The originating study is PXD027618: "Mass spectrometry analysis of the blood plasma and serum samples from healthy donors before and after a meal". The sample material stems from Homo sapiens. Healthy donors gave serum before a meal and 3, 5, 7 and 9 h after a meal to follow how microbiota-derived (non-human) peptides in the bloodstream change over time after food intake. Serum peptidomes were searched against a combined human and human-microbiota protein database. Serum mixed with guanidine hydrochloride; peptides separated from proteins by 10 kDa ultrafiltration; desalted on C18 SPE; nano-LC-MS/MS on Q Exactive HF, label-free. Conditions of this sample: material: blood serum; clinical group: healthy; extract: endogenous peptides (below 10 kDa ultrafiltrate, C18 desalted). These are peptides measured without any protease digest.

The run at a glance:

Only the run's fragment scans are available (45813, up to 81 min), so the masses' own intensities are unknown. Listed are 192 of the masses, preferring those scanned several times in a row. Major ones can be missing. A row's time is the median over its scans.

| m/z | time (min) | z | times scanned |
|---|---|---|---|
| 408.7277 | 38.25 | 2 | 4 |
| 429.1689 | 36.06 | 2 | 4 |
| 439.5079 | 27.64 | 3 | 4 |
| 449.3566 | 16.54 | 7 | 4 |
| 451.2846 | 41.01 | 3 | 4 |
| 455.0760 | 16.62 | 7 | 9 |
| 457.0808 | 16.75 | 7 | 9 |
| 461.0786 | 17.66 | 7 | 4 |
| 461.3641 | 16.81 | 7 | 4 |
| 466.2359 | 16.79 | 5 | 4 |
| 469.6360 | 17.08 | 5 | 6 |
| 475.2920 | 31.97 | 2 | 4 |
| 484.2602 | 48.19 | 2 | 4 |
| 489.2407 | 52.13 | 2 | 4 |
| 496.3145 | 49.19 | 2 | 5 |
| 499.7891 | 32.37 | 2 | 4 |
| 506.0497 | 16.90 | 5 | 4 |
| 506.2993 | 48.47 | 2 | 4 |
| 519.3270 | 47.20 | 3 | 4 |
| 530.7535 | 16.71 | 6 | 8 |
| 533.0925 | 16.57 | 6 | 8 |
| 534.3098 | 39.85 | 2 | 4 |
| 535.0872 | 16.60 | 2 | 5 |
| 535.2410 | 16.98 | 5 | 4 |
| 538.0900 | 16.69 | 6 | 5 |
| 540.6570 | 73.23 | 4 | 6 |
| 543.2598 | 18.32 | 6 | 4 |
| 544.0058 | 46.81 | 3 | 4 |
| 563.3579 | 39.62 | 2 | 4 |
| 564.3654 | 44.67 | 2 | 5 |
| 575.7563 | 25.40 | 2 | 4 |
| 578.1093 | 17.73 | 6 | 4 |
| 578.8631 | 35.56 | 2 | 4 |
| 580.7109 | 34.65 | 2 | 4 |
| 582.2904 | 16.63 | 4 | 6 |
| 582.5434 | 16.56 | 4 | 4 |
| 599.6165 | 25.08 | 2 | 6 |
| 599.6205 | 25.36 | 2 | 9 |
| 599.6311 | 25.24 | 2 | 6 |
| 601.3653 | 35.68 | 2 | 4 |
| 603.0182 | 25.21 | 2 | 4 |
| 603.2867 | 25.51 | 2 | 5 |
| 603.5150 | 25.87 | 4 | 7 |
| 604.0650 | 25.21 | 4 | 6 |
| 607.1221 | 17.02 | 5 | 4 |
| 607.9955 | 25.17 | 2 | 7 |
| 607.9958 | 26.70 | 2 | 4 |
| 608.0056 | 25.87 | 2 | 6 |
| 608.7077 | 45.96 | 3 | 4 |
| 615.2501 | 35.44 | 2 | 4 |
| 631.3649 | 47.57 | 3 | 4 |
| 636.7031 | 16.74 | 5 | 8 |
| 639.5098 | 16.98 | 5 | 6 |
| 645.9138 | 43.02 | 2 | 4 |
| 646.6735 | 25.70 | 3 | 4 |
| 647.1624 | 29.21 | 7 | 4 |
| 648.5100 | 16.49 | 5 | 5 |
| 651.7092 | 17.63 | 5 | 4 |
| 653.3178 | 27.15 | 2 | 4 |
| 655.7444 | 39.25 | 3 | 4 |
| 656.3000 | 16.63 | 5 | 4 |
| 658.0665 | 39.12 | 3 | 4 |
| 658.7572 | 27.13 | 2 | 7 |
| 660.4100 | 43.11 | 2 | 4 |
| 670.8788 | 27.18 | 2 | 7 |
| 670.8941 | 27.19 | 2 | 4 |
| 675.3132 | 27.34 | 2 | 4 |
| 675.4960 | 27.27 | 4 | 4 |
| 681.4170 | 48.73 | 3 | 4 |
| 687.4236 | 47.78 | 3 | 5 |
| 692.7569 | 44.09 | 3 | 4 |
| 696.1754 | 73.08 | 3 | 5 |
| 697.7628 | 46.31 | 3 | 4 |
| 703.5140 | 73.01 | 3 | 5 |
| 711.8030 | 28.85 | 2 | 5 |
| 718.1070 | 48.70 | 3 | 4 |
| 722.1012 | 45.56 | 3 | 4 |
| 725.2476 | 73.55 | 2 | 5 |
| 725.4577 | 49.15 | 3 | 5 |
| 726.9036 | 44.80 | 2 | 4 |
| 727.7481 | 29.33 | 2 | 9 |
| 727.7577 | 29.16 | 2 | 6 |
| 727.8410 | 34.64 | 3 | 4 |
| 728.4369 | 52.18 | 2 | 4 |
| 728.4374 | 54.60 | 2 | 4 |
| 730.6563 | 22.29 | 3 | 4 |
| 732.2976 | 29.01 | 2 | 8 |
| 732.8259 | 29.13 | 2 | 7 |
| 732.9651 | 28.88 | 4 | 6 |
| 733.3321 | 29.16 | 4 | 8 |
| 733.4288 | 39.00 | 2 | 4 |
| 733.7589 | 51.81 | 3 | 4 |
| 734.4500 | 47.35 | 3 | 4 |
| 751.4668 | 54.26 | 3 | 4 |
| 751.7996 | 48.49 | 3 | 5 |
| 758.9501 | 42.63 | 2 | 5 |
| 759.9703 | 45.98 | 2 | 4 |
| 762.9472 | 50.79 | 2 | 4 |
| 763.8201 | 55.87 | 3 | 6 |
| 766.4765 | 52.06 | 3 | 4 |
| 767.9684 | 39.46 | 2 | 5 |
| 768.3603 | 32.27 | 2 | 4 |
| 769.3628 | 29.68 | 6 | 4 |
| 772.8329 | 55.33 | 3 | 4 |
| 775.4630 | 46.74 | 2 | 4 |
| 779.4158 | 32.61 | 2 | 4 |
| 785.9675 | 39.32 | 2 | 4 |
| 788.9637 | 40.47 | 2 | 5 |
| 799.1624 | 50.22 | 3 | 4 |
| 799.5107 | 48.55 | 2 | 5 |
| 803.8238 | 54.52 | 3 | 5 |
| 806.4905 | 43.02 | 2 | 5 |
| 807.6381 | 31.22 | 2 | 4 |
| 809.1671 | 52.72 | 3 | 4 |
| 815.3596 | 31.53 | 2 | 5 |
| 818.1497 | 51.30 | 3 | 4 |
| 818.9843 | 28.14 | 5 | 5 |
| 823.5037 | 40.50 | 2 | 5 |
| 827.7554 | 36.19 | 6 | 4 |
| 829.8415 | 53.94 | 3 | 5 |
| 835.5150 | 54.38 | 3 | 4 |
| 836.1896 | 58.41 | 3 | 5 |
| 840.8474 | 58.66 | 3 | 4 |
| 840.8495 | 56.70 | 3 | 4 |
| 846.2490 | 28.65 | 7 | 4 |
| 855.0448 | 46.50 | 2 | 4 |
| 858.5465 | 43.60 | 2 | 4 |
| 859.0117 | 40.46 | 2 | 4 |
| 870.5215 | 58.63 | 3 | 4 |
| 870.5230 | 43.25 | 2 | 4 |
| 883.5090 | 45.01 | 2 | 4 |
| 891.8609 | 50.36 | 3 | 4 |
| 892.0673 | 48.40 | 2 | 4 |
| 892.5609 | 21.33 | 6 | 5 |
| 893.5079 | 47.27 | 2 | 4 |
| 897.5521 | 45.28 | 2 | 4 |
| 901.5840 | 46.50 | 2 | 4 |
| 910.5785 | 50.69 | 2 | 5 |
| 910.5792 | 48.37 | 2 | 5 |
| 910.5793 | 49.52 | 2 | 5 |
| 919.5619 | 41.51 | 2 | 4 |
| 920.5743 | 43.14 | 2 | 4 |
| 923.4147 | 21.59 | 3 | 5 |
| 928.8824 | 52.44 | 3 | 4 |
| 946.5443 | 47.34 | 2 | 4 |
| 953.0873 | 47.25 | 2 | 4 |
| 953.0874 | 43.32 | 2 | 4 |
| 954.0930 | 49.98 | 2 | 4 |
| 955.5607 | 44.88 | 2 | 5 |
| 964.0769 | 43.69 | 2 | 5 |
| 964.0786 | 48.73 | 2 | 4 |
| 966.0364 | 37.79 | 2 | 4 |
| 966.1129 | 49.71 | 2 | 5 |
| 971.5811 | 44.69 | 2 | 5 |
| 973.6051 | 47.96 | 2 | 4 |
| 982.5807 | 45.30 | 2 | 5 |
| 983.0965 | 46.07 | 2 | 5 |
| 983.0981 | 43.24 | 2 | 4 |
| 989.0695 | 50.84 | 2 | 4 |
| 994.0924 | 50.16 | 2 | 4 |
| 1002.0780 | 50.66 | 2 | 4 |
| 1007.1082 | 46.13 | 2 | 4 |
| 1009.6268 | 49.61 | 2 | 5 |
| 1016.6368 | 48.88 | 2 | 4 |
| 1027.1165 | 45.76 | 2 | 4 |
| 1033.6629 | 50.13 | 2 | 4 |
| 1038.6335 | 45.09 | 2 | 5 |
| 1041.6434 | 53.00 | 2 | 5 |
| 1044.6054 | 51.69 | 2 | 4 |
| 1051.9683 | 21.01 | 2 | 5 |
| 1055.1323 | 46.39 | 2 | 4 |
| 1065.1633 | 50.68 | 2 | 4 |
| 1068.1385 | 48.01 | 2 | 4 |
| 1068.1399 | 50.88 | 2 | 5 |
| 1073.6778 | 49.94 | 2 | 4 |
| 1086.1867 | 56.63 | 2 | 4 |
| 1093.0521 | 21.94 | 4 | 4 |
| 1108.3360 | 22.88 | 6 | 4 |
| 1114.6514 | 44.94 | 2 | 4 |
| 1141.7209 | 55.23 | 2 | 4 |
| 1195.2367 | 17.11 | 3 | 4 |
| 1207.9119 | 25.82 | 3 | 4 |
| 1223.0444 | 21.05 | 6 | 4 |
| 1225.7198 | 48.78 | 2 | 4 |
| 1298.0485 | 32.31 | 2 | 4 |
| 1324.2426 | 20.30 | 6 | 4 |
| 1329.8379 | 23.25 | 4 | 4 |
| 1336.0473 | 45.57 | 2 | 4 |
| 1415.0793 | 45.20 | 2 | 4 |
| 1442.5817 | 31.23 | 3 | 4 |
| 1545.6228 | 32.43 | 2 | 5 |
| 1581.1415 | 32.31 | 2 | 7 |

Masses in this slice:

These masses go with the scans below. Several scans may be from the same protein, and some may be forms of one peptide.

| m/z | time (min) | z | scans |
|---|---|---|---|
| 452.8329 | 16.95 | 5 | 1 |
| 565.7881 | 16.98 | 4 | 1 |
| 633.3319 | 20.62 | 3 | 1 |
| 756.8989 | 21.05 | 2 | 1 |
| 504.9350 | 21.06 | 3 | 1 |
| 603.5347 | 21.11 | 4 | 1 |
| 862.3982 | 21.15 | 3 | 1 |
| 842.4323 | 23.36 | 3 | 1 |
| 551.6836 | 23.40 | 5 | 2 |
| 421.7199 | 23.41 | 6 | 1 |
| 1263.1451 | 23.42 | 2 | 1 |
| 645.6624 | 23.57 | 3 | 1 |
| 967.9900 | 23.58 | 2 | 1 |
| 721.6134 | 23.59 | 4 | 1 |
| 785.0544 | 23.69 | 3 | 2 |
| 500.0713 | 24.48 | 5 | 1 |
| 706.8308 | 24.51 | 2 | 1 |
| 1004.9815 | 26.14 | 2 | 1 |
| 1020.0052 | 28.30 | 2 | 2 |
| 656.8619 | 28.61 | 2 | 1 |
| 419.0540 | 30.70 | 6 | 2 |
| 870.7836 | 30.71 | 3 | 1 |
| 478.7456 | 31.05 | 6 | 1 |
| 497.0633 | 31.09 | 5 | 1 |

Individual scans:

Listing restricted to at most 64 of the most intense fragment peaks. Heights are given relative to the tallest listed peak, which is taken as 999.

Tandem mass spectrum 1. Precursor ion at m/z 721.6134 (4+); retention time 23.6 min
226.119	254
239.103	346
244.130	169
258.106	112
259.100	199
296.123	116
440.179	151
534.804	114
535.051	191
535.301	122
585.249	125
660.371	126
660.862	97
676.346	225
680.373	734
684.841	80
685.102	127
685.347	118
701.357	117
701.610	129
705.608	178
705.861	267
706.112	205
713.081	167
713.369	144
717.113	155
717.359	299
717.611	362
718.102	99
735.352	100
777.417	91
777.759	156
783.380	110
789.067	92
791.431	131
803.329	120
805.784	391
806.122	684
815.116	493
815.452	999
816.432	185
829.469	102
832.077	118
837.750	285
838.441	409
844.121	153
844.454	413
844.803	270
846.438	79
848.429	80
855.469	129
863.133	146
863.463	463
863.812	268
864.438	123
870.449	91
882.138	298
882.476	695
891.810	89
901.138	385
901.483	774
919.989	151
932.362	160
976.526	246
Annotation:
- 258.11: y2-18
- 259.10: y2-17
- 585.25: b5
- 660.37: y11^2
- 660.86: y11^2 M+1
- 705.61: p-64^4
- 705.86: p-64^4 M+1
- 706.11: p-64^4 M+2
- 717.11: p-18^4
- 717.36: p-17^4
- 717.61: p-17^4 M+1
- 735.35: y6
- 791.43: y13^2
- 803.33: b7
- 837.75: y21^3
- 846.44: y7-17
- 855.47: y14^2
- 863.46: y7
- 919.99: y15^2
- 932.36: b8
- 976.53: y8
Putative IDs: {"[Acetyl]-SDKPDM[Oxidation]AEIEKFDKSKLKKTETQE": "90%"}
From: Thymosin beta-4 (TMSB4X, P62328)

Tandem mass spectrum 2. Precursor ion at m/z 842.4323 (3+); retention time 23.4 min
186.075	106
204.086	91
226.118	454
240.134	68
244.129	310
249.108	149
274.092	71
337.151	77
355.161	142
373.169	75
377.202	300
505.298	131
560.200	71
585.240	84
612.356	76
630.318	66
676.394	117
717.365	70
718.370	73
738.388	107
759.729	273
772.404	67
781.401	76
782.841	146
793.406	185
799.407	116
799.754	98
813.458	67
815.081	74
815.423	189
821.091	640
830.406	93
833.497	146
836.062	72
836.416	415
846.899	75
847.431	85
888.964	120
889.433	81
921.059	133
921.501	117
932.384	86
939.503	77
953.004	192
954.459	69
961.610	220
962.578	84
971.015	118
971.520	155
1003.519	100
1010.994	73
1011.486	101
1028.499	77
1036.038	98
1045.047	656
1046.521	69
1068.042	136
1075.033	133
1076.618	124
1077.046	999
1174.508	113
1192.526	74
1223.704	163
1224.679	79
Relative to scan 1, this peptide measures about 358.15 Da lighter. Recurring here: scan 1's b5 and b8. Moved by the same mass, divided by the ion's charge: scan 1's y6 to 377.20 (y3 here), y13^2 to 612.36 (y10^2 here), y14^2 to 676.39 (y11^2 here), y21^3 to 718.37 (y18^3 here).
Annotation:
- 244.13: int(DK)
- 249.11: y2
- 355.16: b3-18
- 373.17: b3
- 377.20: y3
- 505.30: y4
- 560.20: int(PDM[Oxidation]AE)
- 585.24: b5
- 612.36: y10^2
- 676.39: y11^2
- 718.37: y18^3
- 782.84: b13^2
- 799.41: y20^3
- 799.75: y20^3 M+1
- 821.09: p-64^3
- 833.50: y7
- 836.42: p-18^3
- 846.90: b14^2
- 888.96: y15-17^2
- 932.38: b8
- 954.46: b16^2
- 961.61: y8
- 971.02: y16^2
- 971.52: y16^2 M+1
- 1010.99: b17^2
- 1011.49: b17^2 M+1
- 1028.50: y17^2
- 1045.05: y18-64^2
- 1068.04: y18-18^2
- 1075.03: b18^2
- 1076.62: y9
- 1077.05: y18^2
- 1174.51: b10
- 1223.70: y10
Putative IDs: {"[Acetyl]-SDKPDM[Oxidation]AEIEKFDKSKLKKTE": "98%"}
From: Thymosin beta-4 (TMSB4X, P62328)

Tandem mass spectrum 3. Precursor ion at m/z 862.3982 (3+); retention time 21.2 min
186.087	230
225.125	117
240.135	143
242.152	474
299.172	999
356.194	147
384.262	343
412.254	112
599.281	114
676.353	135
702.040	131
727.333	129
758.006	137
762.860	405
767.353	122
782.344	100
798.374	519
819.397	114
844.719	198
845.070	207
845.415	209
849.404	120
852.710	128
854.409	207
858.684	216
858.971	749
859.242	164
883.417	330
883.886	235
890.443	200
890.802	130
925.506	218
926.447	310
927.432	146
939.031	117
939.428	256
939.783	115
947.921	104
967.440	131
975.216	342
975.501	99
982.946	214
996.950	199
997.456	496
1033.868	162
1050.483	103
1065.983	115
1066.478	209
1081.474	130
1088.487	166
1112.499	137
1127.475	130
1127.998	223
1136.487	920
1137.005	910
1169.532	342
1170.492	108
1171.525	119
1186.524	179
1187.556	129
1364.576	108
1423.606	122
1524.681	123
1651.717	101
Annotation:
- 186.09: b2
- 758.01: y21^3
- 767.35: y14^2
- 849.40: y8
- 939.43: y17^2
- 982.95: b18^2
- 1127.48: y21-18^2
- 1128.00: y21-17^2
- 1136.49: y21^2
- 1137.01: y21^2 M+1
Putative IDs: {"GQKPPLSTENSHEDESPMKNVSSS": "90%"}
From: FYN-binding protein 1 (FYB1, O15117)

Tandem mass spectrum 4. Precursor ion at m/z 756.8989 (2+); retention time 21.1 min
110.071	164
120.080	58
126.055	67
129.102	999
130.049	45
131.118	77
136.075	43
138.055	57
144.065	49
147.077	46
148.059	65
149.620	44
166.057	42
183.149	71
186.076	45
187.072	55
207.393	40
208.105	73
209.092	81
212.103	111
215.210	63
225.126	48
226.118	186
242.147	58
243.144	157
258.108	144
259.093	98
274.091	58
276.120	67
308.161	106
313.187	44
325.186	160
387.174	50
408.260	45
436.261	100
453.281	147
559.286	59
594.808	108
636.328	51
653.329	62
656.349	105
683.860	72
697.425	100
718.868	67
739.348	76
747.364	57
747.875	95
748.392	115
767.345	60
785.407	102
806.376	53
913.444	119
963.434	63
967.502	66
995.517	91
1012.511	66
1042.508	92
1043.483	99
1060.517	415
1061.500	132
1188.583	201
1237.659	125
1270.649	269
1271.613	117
Annotation:
- 130.05: y1-18
- 148.06: y1
- 225.13: b2-18
- 226.12: b2-17
- 243.14: b2
- 258.11: y2-18
- 259.09: y2-17
- 276.12: y2
- 313.19: int(PSK)
- 325.19: int(NPL)
- 436.26: b4-17
- 453.28: b4
- 683.86: y12-18^2
- 747.88: p-18^2
- 748.39: p-17^2
- 963.43: y8
- 995.52: b9
- 1042.51: y9-18
- 1043.48: y9-17
- 1060.52: y9
- 1237.66: b11
- 1270.65: y11
Putative IDs: {"KNPLPSKETIEQE": "99%"}
From: Thymosin beta-4 (TMSB4X, P62328)

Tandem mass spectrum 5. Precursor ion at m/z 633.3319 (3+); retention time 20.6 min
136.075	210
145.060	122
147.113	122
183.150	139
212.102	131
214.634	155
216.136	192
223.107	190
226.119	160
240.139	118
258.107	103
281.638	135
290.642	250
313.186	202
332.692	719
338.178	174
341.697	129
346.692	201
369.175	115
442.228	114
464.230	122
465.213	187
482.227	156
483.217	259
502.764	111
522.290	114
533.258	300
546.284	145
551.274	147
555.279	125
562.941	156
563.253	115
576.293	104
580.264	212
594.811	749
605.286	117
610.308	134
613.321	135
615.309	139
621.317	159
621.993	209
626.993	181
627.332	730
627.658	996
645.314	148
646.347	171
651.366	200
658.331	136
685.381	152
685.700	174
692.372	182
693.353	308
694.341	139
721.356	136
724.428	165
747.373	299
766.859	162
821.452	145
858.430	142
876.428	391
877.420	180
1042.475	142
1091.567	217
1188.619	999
Annotation:
- 147.11: y1
- 212.10: int(NP)
- 216.14: int(SK)
- 258.11: b2
- 290.64: b5-17^2
- 313.19: int(PSK)
- 346.69: b6-18^2
- 369.18: b3-17
- 442.23: int(PSKE)
- 482.23: b4-18
- 483.22: b4-17
- 502.76: y8^2
- 533.26: y4
- 546.28: y9^2
- 576.29: b10^2
- 580.26: b5-17
- 594.81: y10^2
- 627.33: p-18^3
- 627.66: p-17^3
- 646.35: y5
- 651.37: y11^2
- 692.37: b6-18
- 693.35: b6-17
- 747.37: y6
- 858.43: y7-18
- 876.43: y7
- 877.42: b8-17
- 1091.57: y9
- 1188.62: y10
Putative IDs: {"QEKNPLPSKETIEQEK": "99%"}
From: Thymosin beta-4 (TMSB4X, P62328)

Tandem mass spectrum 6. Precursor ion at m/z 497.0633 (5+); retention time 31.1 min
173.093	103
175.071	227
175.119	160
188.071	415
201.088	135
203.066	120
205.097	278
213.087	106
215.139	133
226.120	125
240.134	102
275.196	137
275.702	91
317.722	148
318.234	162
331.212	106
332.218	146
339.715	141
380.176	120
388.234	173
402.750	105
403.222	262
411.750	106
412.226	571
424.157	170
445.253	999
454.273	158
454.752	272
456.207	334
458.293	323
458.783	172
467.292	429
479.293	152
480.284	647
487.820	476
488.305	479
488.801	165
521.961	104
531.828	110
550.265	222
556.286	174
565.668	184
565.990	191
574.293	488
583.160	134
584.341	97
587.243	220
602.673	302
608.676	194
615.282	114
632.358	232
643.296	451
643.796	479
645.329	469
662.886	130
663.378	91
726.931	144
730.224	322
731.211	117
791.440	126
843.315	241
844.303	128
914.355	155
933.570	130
Annotation:
- 226.12: b2-18
- 456.21: b4
- 458.78: y8-18^2
- 531.83: y9^2
- 565.67: y14^3
- 587.24: b5
- 608.68: y15^3
- 632.36: y16^3
- 643.80: b11-18^2
- 662.89: y11^2
- 663.38: y11^2 M+1
- 726.93: y12^2
- 791.44: y13^2
Putative IDs: {"DKPDMAEIEKFDKSKLKKTET": "90%"}
From: Thymosin beta-4 (TMSB4X, P62328)

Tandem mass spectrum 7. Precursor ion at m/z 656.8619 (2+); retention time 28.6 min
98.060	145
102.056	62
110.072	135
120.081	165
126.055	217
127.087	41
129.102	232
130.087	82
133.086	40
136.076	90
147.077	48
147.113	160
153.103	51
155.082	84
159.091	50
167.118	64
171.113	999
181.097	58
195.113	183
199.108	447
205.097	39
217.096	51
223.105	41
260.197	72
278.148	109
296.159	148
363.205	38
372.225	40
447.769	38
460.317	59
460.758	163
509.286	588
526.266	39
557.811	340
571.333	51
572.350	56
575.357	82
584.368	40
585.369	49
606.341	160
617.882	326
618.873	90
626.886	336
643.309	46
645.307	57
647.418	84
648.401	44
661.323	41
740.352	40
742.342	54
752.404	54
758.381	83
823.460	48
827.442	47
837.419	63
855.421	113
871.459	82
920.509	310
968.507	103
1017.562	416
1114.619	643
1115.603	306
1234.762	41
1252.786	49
Annotation:
- 102.06: immonium E
- 129.10: y1-18
- 130.09: y1-17
- 136.08: immonium Y
- 147.11: y1
- 167.12: int(PP-28)
- 171.11: a2
- 181.10: b2-18
- 195.11: int(PP)
- 199.11: b2
- 260.20: y2
- 278.15: b3-18
- 296.16: b3
- 363.21: int(PPPA)
- 460.32: y4
- 460.76: y8^2
- 509.29: y9^2
- 526.27: int(PPPAY)
- 557.81: y10^2
- 606.34: y11^2
- 661.32: int(PAYESI)
- 823.46: y7
- 920.51: y8
- 1017.56: y9
- 1114.62: y10
Putative IDs: {"TPPPPAYESIIK": "99%"}
From: Myc target protein 1 (MYCT1, Q8N699)

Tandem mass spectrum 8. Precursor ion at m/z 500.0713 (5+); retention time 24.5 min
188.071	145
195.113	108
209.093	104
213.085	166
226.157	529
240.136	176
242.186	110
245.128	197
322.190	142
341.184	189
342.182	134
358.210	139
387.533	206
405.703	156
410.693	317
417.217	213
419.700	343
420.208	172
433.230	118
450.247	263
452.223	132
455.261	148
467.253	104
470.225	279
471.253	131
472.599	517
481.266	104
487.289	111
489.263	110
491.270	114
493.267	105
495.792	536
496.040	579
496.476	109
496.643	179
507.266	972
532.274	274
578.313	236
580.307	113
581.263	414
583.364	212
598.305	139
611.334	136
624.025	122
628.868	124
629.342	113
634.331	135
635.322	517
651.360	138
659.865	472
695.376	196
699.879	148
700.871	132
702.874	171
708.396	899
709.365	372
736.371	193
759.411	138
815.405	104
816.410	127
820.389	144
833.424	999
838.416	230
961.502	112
Annotation:
- 195.11: int(PP)
- 213.09: int(PD)
- 226.16: int(KP)
- 242.19: int(LK)
- 245.13: int(PF)
- 322.19: y2
- 341.18: int(KPD)
- 342.18: int(PPF)
- 358.21: int(PFL)
- 417.22: y8^2
- 419.70: b7-18^2
- 420.21: b7-18^2 M+1
- 450.25: y3
- 455.26: int(PPFL)
- 470.23: int(EKPD)
- 472.60: y13^3
- 481.27: y9^2
- 489.26: y4-18
- 496.48: p-18^5
- 507.27: y4
- 532.27: b9-18^2
- 578.31: y5
- 581.26: b5-18
- 583.36: int(PPFLK)
- 611.33: y11^2
- 635.32: y6
- 651.36: y12-17^2
- 659.87: y12^2
- 695.38: int(PDKEPK)
- 699.88: y13-17^2
- 702.87: b12-18^2
- 708.40: y13^2
- 709.37: b6-18
- 736.37: y7
- 759.41: b13-18^2
- 815.41: y8-18
- 816.41: y8-17
- 833.42: y8
- 961.50: y9
Putative IDs: {"EEKPDKEPKPPFLKPTGAGQRF": "99%"}
From: FYN-binding protein 1 (FYB1, O15117)

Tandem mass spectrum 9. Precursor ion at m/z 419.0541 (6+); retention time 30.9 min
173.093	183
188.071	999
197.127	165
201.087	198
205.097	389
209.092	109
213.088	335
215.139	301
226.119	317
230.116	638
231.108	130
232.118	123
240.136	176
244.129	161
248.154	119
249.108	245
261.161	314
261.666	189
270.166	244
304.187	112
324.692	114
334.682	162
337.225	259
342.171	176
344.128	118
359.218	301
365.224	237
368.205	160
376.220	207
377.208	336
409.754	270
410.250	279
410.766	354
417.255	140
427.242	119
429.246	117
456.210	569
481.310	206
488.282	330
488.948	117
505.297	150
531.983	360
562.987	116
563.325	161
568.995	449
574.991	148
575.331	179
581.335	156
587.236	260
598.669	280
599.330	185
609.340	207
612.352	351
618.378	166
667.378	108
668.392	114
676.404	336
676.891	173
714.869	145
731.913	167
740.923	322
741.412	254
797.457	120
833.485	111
Relative to scan 2, the neutral mass is about 15.99 Da lighter. The peaks in common include that scan's y2, y3, y4, y7, y10^2 and y11^2.
Annotation:
- 249.11: y2
- 344.13: int(PDM)
- 365.22: y6-17^2
- 377.21: y3
- 417.26: y7^2
- 456.21: int(DKPD)
- 481.31: y8^2
- 488.28: y4-17
- 505.30: y4
- 531.98: y13^3
- 574.99: y14^3
- 575.33: y14^3 M+1
- 598.67: y15^3
- 612.35: y10^2
- 618.38: y5
- 667.38: y11-18^2
- 676.40: y11^2
- 731.91: y12-18^2
- 740.92: y12^2
- 797.46: y13^2
- 833.49: y7
Putative IDs: {"[Acetyl]-SDKPDMAEIEKFDKSKLKKTE": "98%"}
From: Thymosin beta-4 (TMSB4X, P62328)

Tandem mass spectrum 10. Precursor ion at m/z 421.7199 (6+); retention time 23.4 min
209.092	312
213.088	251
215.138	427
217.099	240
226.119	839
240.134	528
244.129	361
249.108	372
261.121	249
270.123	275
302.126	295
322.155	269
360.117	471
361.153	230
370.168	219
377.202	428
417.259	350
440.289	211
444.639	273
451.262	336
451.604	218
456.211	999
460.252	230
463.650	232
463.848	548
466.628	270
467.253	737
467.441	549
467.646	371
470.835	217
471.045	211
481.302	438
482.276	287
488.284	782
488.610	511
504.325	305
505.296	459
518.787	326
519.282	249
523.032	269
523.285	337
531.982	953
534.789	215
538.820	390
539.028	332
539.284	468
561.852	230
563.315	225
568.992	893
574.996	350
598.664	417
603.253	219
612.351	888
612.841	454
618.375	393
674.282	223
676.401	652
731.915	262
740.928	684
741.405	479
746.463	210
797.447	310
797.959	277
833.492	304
Same neutral mass as scan 2, in a different charge state and at about the same time. The peaks in common include scan 2's y2, y3, y4, y7, y10^2 and y11^2.
Annotation:
- 249.11: y2
- 360.12: int(PDM[Oxidation])
- 377.20: y3
- 417.26: y7^2
- 451.26: y11^3
- 451.60: y11^3 M+1
- 456.21: int(DKPD)
- 481.30: y8^2
- 488.28: y4-17
- 505.30: y4
- 531.98: y13^3
- 538.82: y9^2
- 575.00: y14^3
- 598.66: y15^3
- 612.35: y10^2
- 618.38: y5
- 676.40: y11^2
- 731.92: y12-18^2
- 740.93: y12^2
- 746.46: y6
- 797.45: y13^2
- 797.96: y13^2 M+1
- 833.49: y7
Putative IDs: {"[Acetyl]-SDKPDM[Oxidation]AEIEKFDKSKLKKTE": "98%"}
From: Thymosin beta-4 (TMSB4X, P62328)

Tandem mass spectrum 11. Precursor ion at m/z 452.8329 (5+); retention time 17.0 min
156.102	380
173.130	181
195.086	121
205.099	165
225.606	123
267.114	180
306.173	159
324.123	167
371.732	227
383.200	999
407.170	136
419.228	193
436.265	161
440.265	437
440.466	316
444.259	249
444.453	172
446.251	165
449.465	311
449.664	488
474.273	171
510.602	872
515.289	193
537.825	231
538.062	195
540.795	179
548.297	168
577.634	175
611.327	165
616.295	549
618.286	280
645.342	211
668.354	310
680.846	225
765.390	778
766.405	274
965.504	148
Annotation:
- 195.09: int(GH)
- 267.11: int(HE)
- 306.17: y5^2
- 383.20: y7^2
- 436.27: int(GIKH)
- 474.27: y4
- 510.60: y14^3
- 515.29: b10^2
- 548.30: y15^3
- 611.33: y5
- 616.30: y11^2
- 618.29: b6
- 668.35: y6
- 765.39: y7
- 766.41: y7 M+1
- 965.50: y9
Putative IDs: {"TDKGESLGIKHEEAPGHRPTT": "90%"}
From: Cysteine and glycine-rich protein 1 (CSRP1, P21291)

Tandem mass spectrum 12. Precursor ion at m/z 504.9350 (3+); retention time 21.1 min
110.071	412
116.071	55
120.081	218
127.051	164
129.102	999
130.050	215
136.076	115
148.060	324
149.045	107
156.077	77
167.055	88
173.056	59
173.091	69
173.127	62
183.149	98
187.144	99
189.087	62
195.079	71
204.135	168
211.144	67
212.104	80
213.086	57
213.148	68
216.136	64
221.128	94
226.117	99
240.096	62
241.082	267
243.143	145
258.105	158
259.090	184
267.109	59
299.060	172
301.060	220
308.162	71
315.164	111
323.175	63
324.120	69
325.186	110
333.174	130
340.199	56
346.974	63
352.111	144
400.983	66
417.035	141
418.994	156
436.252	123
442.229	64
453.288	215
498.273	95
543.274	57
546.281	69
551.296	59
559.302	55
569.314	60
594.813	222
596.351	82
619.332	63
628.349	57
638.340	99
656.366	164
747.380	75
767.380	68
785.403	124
The same neutral mass as scan 4, in a different charge state and at about the same time. Recurring here: that scan's b2, b4 and y1.
Annotation:
- 130.05: y1-18
- 148.06: y1
- 226.12: b2-17
- 243.14: b2
- 258.11: y2-18
- 259.09: y2-17
- 323.18: b3-17
- 325.19: int(NPL)
- 340.20: b3
- 436.25: b4-17
- 442.23: int(PSKE)
- 453.29: b4
- 498.27: b9^2
- 543.27: int(PSKET)
- 619.33: b11^2
- 656.37: int(PSKETI)
Putative IDs: {"KNPLPSKETIEQE": "99%"}
From: Thymosin beta-4 (TMSB4X, P62328)

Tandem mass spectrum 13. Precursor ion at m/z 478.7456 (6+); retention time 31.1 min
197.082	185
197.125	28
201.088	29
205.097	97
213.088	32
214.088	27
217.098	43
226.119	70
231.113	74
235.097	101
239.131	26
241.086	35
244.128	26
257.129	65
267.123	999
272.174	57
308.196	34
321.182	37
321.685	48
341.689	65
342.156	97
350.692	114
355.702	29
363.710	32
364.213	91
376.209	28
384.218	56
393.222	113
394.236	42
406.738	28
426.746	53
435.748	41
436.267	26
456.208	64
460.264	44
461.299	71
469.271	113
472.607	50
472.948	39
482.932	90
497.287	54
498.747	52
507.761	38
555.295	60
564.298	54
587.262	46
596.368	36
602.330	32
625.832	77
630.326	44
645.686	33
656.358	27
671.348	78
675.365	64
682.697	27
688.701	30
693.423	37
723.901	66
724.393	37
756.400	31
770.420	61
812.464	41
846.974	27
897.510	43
Annotation: nothing assigned
Putative IDs: no confident match

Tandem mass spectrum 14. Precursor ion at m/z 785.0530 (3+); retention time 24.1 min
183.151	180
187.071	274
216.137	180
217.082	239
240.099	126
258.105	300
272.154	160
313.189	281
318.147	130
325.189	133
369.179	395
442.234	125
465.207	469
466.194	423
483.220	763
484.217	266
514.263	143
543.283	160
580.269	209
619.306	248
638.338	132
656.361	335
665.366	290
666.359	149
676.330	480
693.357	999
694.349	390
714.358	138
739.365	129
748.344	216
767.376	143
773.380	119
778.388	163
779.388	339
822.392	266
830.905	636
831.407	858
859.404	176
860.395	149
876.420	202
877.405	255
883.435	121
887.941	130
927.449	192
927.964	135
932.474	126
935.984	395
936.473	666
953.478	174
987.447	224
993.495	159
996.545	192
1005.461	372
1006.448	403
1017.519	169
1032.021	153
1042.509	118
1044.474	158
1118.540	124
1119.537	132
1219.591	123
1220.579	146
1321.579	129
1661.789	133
Annotation:
- 187.07: int(GE)
- 216.14: int(SK)
- 217.08: y2-18
- 240.10: int(EQ-18)
- 258.11: int(EQ)
- 313.19: int(PSK)
- 325.19: int(NPL)
- 369.18: b3
- 442.23: int(PSKE)
- 465.21: b4-18
- 466.19: b4-17
- 483.22: b4
- 484.22: b4 M+1
- 514.26: int(QEKQ)
- 543.28: int(PSKET)
- 580.27: b5
- 619.31: y6
- 656.36: int(PSKETI)
- 665.37: a6
- 666.36: b12-17^2
- 676.33: b6-17
- 693.36: b6
- 694.35: b6 M+1
- 739.37: b13^2
- 748.34: y7
- 773.38: b7-17
- 779.39: p-17^3
- 822.39: y15-17^2
- 830.91: y15^2
- 831.41: y15^2 M+1
- 859.40: b8-18
- 860.40: b8-17
- 876.42: y8
- 927.45: y17-17^2
- 927.96: y17-17^2 M+1
- 935.98: y17^2
- 936.47: y17^2 M+1
- 987.45: y9-18
- 1005.46: y9
- 1006.45: y9 M+1
- 1118.54: y10
- 1119.54: y10 M+1
- 1219.59: y11
- 1220.58: y11 M+1
Putative IDs: {"[Gln->pyro-Glu]-QEKNPLPSKETIEQEKQAGES": "99%"}
From: Thymosin beta-4 (TMSB4X, P62328)

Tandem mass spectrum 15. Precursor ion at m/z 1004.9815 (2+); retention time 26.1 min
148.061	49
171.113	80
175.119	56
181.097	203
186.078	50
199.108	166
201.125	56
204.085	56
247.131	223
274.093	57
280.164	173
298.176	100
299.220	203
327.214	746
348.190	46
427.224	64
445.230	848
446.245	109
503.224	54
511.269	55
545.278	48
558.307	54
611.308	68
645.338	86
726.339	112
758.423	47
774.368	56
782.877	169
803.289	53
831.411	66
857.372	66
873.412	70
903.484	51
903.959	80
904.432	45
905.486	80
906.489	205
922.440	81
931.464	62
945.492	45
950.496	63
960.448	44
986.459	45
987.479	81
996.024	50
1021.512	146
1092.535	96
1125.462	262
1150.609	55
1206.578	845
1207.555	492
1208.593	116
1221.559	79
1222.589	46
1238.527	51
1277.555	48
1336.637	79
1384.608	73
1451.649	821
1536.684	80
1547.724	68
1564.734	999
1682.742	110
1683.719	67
Annotation:
- 148.06: y1
- 171.11: int(AV)
- 181.10: int(PT-18)
- 199.11: int(PT)
- 201.13: int(TV)
- 247.13: y2
- 280.16: int(PTV-18)
- 298.18: int(PTV)
- 299.22: a3
- 327.21: b3
- 348.19: y3
- 427.22: y4-18
- 445.23: y4
- 511.27: b10^2
- 558.31: y5
- 611.31: b12^2
- 726.34: b14^2
- 774.37: b15-17^2
- 782.88: b15^2
- 831.41: b16^2
- 873.41: b17-17^2
- 922.44: b18-18^2
- 931.46: b18^2
- 950.50: b9
- 1021.51: b10
- 1092.54: b11
- 1221.56: b12
- 1336.64: b13
- 1451.65: b14
- 1547.72: b15-17
- 1564.73: b15
- 1682.74: y16
- 1683.72: y16 M+1
Putative IDs: {"RAVPPNNSNAAEDDLPTVE": "99%"}
From: Coagulation factor XIII A chain (F13A1, P00488)

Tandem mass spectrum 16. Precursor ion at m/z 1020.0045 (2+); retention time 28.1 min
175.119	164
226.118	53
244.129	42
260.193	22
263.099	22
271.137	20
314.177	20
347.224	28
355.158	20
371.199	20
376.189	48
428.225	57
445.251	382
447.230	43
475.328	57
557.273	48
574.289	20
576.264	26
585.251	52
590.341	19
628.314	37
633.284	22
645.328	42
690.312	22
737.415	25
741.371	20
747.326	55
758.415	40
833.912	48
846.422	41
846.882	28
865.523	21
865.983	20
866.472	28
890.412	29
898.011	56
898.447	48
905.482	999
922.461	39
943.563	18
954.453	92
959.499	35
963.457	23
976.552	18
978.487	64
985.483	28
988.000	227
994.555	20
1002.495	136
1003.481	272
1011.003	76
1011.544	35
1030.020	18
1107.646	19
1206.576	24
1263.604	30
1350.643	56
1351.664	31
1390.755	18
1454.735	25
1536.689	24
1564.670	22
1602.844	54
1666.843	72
Relative to scan 2, this peptide measures about 486.28 Da lighter. The peaks in common include scan 2's b5, b14^2 and b16^2. Shifted by that mass, divided by the ion's charge: scan 2's y7 to 347.22 (y3 here), y8 to 475.33 (y4 here), y9 to 590.34 (y5 here), y10 to 737.42 (y6 here), y18^2 to 833.91 (y14^2 here).
Annotation:
- 260.19: y2
- 347.22: y3
- 355.16: b3-18
- 475.33: y4
- 585.25: b5
- 590.34: y5
- 737.42: y6
- 833.91: y14^2
- 846.88: b14^2
- 865.52: y7
- 890.41: b15^2
- 954.45: b16^2
- 976.55: y8-18
- 988.00: p-64^2
- 994.56: y8
- 1011.00: p-18^2
- 1107.65: y9
- 1390.76: y12-64
- 1454.74: y12
- 1536.69: a13
- 1564.67: b13
- 1602.84: y14-64
- 1666.84: y14
Putative IDs: {"[Acetyl]-SDKPDM[Oxidation]AEIEKFDKSKL": "99%"}
From: Thymosin beta-4 (TMSB4X, P62328)

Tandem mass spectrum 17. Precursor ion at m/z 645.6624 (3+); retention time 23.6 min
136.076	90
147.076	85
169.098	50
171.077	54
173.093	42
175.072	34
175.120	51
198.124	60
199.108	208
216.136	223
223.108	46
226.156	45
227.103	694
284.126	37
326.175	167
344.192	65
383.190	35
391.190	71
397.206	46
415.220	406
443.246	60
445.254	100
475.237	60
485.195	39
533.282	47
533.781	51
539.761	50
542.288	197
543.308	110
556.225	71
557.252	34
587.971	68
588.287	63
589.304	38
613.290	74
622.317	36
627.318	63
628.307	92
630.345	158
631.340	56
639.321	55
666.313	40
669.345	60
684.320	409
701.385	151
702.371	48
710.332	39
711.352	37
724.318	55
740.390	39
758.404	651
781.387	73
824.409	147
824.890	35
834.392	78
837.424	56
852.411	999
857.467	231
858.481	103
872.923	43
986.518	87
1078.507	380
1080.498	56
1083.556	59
Annotation:
- 169.10: b3-18^2
- 198.12: int(SK-18)
- 199.11: int(PE-28)
- 216.14: int(SK)
- 226.16: b2
- 227.10: int(PE)
- 284.13: int(PEG)
- 326.18: int(PEV)
- 344.19: int(GASK)
- 383.19: int(PEVG)
- 391.19: b7^2
- 397.21: y4-18
- 415.22: y4
- 475.24: b9^2
- 485.20: int(PEEE)
- 533.28: y11-18^2
- 533.78: y11-17^2
- 539.76: b10^2
- 542.29: y11^2
- 543.31: y5
- 556.23: int(PEEEA)
- 613.29: b5
- 630.35: y6
- 631.34: y6 M+1
- 666.31: b6-18
- 684.32: b6
- 701.39: y7
- 740.39: y8-18
- 758.40: y8
- 824.41: a8
- 834.39: b8-18
- 852.41: b8
- 857.47: y9
- 858.48: y9 M+1
- 986.52: y10
- 1078.51: b10
- 1083.56: y11
Putative IDs: {"KPEEEAPAPEVGASKPEGI": "99%"}
From: Vitronectin (VTN, P04004)

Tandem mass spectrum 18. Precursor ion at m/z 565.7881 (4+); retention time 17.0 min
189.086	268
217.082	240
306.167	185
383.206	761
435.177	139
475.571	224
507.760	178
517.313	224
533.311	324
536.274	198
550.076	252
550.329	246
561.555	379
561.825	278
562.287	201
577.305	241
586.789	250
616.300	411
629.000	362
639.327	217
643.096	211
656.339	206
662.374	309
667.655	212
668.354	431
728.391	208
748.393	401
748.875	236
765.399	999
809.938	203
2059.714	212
Same neutral mass as scan 11, in a different charge state and at about the same time. Recurring here: that scan's y5^2, y6, y7, y7^2 and y11^2.
Annotation:
- 189.09: a2
- 217.08: b2
- 306.17: y5^2
- 383.21: y7^2
- 475.57: b13^3
- 577.31: y16^3
- 616.30: y11^2
- 639.33: y18^3
- 668.35: y6
- 728.39: y13-17^2
- 748.39: b14^2
- 765.40: y7
Putative IDs: {"TDKGESLGIKHEEAPGHRPTT": "90%"}
From: Cysteine and glycine-rich protein 1 (CSRP1, P21291)

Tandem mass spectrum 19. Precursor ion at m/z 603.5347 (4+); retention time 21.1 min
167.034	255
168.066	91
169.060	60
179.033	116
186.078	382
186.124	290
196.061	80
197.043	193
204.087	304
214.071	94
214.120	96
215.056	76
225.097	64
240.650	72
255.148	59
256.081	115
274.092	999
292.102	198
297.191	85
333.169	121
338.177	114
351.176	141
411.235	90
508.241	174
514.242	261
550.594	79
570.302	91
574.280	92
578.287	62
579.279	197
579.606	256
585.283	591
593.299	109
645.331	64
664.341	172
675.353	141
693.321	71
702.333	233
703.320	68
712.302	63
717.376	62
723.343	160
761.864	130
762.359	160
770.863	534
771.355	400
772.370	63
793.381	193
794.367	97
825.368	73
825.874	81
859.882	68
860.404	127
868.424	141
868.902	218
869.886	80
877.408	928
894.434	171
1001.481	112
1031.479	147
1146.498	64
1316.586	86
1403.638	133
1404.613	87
Annotation:
- 169.06: b2-17
- 338.18: y6^2
- 411.24: b4
- 550.59: b15^3
- 570.30: b11^2
- 578.29: y5
- 579.61: b16^3
- 675.35: y6
- 703.32: b13^2
- 762.36: y7
- 825.37: b15^2
- 825.87: b15^2 M+1
- 859.88: b16-18^2
- 860.40: b16-17^2
- 868.90: b16^2
Putative IDs: {"GQKPPLSTENSHEDESPMKNVS": "90%"}
From: FYN-binding protein 1 (FYB1, O15117)

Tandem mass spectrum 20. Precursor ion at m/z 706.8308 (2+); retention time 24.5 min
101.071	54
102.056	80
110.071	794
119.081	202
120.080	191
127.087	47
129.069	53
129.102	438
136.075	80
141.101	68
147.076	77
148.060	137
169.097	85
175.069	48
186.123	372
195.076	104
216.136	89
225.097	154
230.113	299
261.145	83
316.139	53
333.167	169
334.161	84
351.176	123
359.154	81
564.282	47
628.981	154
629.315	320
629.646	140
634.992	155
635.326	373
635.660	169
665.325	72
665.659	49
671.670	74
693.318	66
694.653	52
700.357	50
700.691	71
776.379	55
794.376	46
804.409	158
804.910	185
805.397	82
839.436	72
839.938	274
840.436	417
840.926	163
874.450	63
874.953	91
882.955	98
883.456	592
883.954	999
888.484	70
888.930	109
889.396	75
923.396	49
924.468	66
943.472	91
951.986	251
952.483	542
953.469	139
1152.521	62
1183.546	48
Annotation:
- 101.07: immonium Q
- 102.06: immonium E
- 110.07: immonium H
- 148.06: y1
- 230.11: b2
- 261.15: y2
- 359.15: b3
- 953.47: y8
- 1152.52: b10
- 1183.55: y10
Putative IDs: {"TQETPSHLEELE": "90%"}
From: Tandem C2 domains nuclear protein (TC2N, Q8N9U0)

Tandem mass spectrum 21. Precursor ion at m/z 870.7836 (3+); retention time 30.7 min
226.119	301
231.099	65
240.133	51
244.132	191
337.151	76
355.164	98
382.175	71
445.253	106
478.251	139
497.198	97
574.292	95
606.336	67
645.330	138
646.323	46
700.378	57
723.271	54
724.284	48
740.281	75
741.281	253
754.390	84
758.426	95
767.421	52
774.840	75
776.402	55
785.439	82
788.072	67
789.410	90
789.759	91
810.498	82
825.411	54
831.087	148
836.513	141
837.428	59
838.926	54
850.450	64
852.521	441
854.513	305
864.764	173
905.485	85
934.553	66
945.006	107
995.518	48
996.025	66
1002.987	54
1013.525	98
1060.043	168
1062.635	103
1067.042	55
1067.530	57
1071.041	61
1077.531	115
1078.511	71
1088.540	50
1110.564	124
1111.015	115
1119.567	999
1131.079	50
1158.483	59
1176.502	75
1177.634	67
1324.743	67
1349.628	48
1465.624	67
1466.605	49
Against scan 9, the neutral mass is about 101.05 Da heavier. Shifted by that mass: scan 9's y3 to 478.25 (y4 here), y4 to 606.34 (y5 here), y7 to 934.55 (y8 here).
Annotation:
- 231.10: y2-18
- 355.16: b3-18
- 478.25: y4
- 606.34: y5
- 774.84: b13^2
- 789.41: y20^3
- 864.76: p-18^3
- 934.55: y8
- 1002.99: b17^2
- 1013.53: y17^2
- 1062.64: y9
- 1067.04: b18^2
- 1067.53: b18^2 M+1
- 1071.04: y18^2
- 1110.56: y19-18^2
- 1119.57: y19^2
- 1131.08: b19^2
- 1158.48: b10
- 1177.63: y10
- 1324.74: y11
Putative IDs: {"[Acetyl]-SDKPDMAEIEKFDKSKLKKTET": "98%"}
From: Thymosin beta-4 (TMSB4X, P62328)

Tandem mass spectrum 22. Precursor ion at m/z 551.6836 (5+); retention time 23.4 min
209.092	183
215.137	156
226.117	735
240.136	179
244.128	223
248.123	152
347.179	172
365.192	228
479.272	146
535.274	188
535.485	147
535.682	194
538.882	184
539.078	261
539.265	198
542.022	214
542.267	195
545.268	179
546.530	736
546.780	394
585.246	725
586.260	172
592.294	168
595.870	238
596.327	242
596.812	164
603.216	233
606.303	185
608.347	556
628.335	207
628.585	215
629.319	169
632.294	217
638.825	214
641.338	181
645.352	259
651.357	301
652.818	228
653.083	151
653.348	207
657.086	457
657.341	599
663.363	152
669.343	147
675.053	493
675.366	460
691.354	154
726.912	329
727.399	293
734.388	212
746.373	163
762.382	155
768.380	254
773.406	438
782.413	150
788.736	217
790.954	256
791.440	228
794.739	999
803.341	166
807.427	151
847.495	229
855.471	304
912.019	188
Against scan 1, the neutral mass is about 129.04 Da lighter. The peaks in common include that scan's b5 and b7. Moved by the same mass, divided by the ion's charge: that scan's y6 to 606.30 (y5 here), y8 to 847.50 (y7 here), y13^2 to 726.91 (y12^2 here), y14^2 to 790.95 (y13^2 here), y15^2 to 855.47 (y14^2 here).
Annotation:
- 248.12: y2
- 479.27: y8-18^2
- 538.88: p-64^5
- 539.08: p-64^5 M+1
- 585.25: b5
- 595.87: y10^2
- 606.30: y5
- 608.35: y15^3
- 651.36: y16^3
- 653.35: y11^2
- 675.05: y17^3
- 726.91: y12^2
- 734.39: y6
- 762.38: y19^3
- 782.41: y13-17^2
- 790.95: y13^2
- 794.74: y20^3
- 803.34: b7
- 847.50: y7
- 855.47: y14^2
- 912.02: y15^2
Putative IDs: {"[Acetyl]-SDKPDM[Oxidation]AEIEKFDKSKLKKTETQ": "98%"}
From: Thymosin beta-4 (TMSB4X, P62328)

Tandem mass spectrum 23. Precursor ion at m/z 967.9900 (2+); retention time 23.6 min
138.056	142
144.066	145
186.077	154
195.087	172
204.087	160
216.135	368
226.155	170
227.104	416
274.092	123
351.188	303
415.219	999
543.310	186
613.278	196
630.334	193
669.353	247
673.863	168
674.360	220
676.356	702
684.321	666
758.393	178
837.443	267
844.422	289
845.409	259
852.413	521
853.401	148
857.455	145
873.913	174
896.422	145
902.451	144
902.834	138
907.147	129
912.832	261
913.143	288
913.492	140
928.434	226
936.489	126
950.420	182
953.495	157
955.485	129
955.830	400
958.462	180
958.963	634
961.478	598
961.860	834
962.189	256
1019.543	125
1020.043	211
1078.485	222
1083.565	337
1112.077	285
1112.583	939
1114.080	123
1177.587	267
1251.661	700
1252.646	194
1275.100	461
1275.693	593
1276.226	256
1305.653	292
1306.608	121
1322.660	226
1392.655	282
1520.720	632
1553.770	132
The same neutral mass as scan 17, at another charge and at about the same time. Shared peaks include scan 17's b8, b10, y4, y5, y6, y8, y9 and y11.
Annotation:
- 226.16: b2
- 415.22: y4
- 543.31: y5
- 613.28: b5
- 630.33: y6
- 684.32: b6
- 758.39: y8
- 852.41: b8
- 857.46: y9
- 873.91: b17^2
- 902.45: b18^2
- 958.96: p-18^2
- 1078.49: b10
- 1083.57: y11
- 1177.59: b11
- 1251.66: y13
- 1252.65: y13 M+1
- 1305.65: b13
- 1322.66: y14
- 1392.66: b14
- 1520.72: b15
Putative IDs: {"KPEEEAPAPEVGASKPEGI": "99%"}
From: Vitronectin (VTN, P04004)

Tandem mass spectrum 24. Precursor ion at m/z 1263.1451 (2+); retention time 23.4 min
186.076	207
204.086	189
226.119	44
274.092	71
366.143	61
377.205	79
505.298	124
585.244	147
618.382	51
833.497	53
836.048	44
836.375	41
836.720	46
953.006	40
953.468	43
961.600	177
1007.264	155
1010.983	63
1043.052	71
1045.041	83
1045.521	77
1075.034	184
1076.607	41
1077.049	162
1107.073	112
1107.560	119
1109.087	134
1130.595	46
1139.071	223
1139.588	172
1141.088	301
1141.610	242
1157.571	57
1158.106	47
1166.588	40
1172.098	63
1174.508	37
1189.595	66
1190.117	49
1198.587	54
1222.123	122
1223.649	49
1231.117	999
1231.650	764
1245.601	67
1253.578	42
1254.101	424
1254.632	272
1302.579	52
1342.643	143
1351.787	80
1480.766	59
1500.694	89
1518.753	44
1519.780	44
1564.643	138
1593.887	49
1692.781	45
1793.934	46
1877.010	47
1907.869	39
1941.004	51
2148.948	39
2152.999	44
The same neutral mass as scan 10, in a different charge state and at about the same time. Shared peaks include scan 10's y3, y4, y5 and y7.
Annotation:
- 377.21: y3
- 505.30: y4
- 585.24: b5
- 618.38: y5
- 833.50: y7
- 961.60: y8
- 1010.98: b17^2
- 1045.04: y18-64^2
- 1075.03: b18^2
- 1076.61: y9
- 1077.05: y18^2
- 1109.09: y19-64^2
- 1130.60: b19-17^2
- 1139.07: b19^2
- 1139.59: b19^2 M+1
- 1141.09: y19^2
- 1174.51: b10
- 1189.60: b20^2
- 1190.12: y20-17^2
- 1198.59: y20^2
- 1223.65: y10
- 1231.12: p-64^2
- 1254.10: p-18^2
- 1254.63: p-17^2
- 1302.58: b11
- 1351.79: y11
- 1480.77: y12
- 1564.64: b13
- 1593.89: y13
- 1692.78: b14
- 1793.93: y15
- 1877.01: y16-64
- 1907.87: b16
- 1941.00: y16
- 2153.00: y18
Putative IDs: {"[Acetyl]-SDKPDM[Oxidation]AEIEKFDKSKLKKTE": "99%"}
From: Thymosin beta-4 (TMSB4X, P62328)

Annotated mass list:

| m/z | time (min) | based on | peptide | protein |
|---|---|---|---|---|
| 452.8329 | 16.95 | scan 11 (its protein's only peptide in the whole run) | TDKGESLGIKHEEAPGHRPTT | CSRP1 (rests on one peptide) |
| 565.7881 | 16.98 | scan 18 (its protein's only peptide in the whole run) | TDKGESLGIKHEEAPGHRPTT | CSRP1 (rests on one peptide) |
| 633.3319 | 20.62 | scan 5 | QEKNPLPSKETIEQEK | TMSB4X |
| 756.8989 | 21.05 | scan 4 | KNPLPSKETIEQE | TMSB4X |
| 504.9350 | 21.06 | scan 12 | KNPLPSKETIEQE | TMSB4X |
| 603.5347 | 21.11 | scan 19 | GQKPPLSTENSHEDESPMKNVS | FYB1 |
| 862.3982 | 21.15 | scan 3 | GQKPPLSTENSHEDESPMKNVSSS | FYB1 |
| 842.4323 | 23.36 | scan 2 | [Acetyl]-SDKPDM[Oxidation]AEIEKFDKSKLKKTE | TMSB4X |
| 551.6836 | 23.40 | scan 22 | [Acetyl]-SDKPDM[Oxidation]AEIEKFDKSKLKKTETQ | TMSB4X |
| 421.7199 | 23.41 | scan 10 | [Acetyl]-SDKPDM[Oxidation]AEIEKFDKSKLKKTE | TMSB4X |
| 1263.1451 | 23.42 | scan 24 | [Acetyl]-SDKPDM[Oxidation]AEIEKFDKSKLKKTE | TMSB4X |
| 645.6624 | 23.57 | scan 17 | KPEEEAPAPEVGASKPEGI | VTN |
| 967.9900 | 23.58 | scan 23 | KPEEEAPAPEVGASKPEGI | VTN |
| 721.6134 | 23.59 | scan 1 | [Acetyl]-SDKPDM[Oxidation]AEIEKFDKSKLKKTETQE | TMSB4X |
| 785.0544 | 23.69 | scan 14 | [Gln->pyro-Glu]-QEKNPLPSKETIEQEKQAGES | TMSB4X |
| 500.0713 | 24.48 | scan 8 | EEKPDKEPKPPFLKPTGAGQRF | FYB1 |
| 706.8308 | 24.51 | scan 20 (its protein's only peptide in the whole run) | TQETPSHLEELE | TC2N (rests on one peptide) |
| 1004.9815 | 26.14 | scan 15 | RAVPPNNSNAAEDDLPTVE | F13A1 |
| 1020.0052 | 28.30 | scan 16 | [Acetyl]-SDKPDM[Oxidation]AEIEKFDKSKL | TMSB4X |
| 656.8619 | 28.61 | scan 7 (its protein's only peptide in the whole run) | TPPPPAYESIIK | MYCT1 (rests on one peptide) |
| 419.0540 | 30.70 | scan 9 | [Acetyl]-SDKPDMAEIEKFDKSKLKKTE | TMSB4X |
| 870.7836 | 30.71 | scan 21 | [Acetyl]-SDKPDMAEIEKFDKSKLKKTET | TMSB4X |
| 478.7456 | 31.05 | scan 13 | not assigned | - |
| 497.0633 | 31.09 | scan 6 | DKPDMAEIEKFDKSKLKKTET | TMSB4X |

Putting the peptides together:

- Scans 1, 2, 4, 5, 6, 9, 10, 12, 14, 16, 21, 22 and 24: 9 peptides of Thymosin beta-4 (TMSB4X, P62328). These scans cover residues 2-44 of its 44 residues.
- Scans 3, 8 and 19: 3 peptides of FYN-binding protein 1 (FYB1, O15117). These scans cover residues 71-92 and 199-222 of its 783 residues.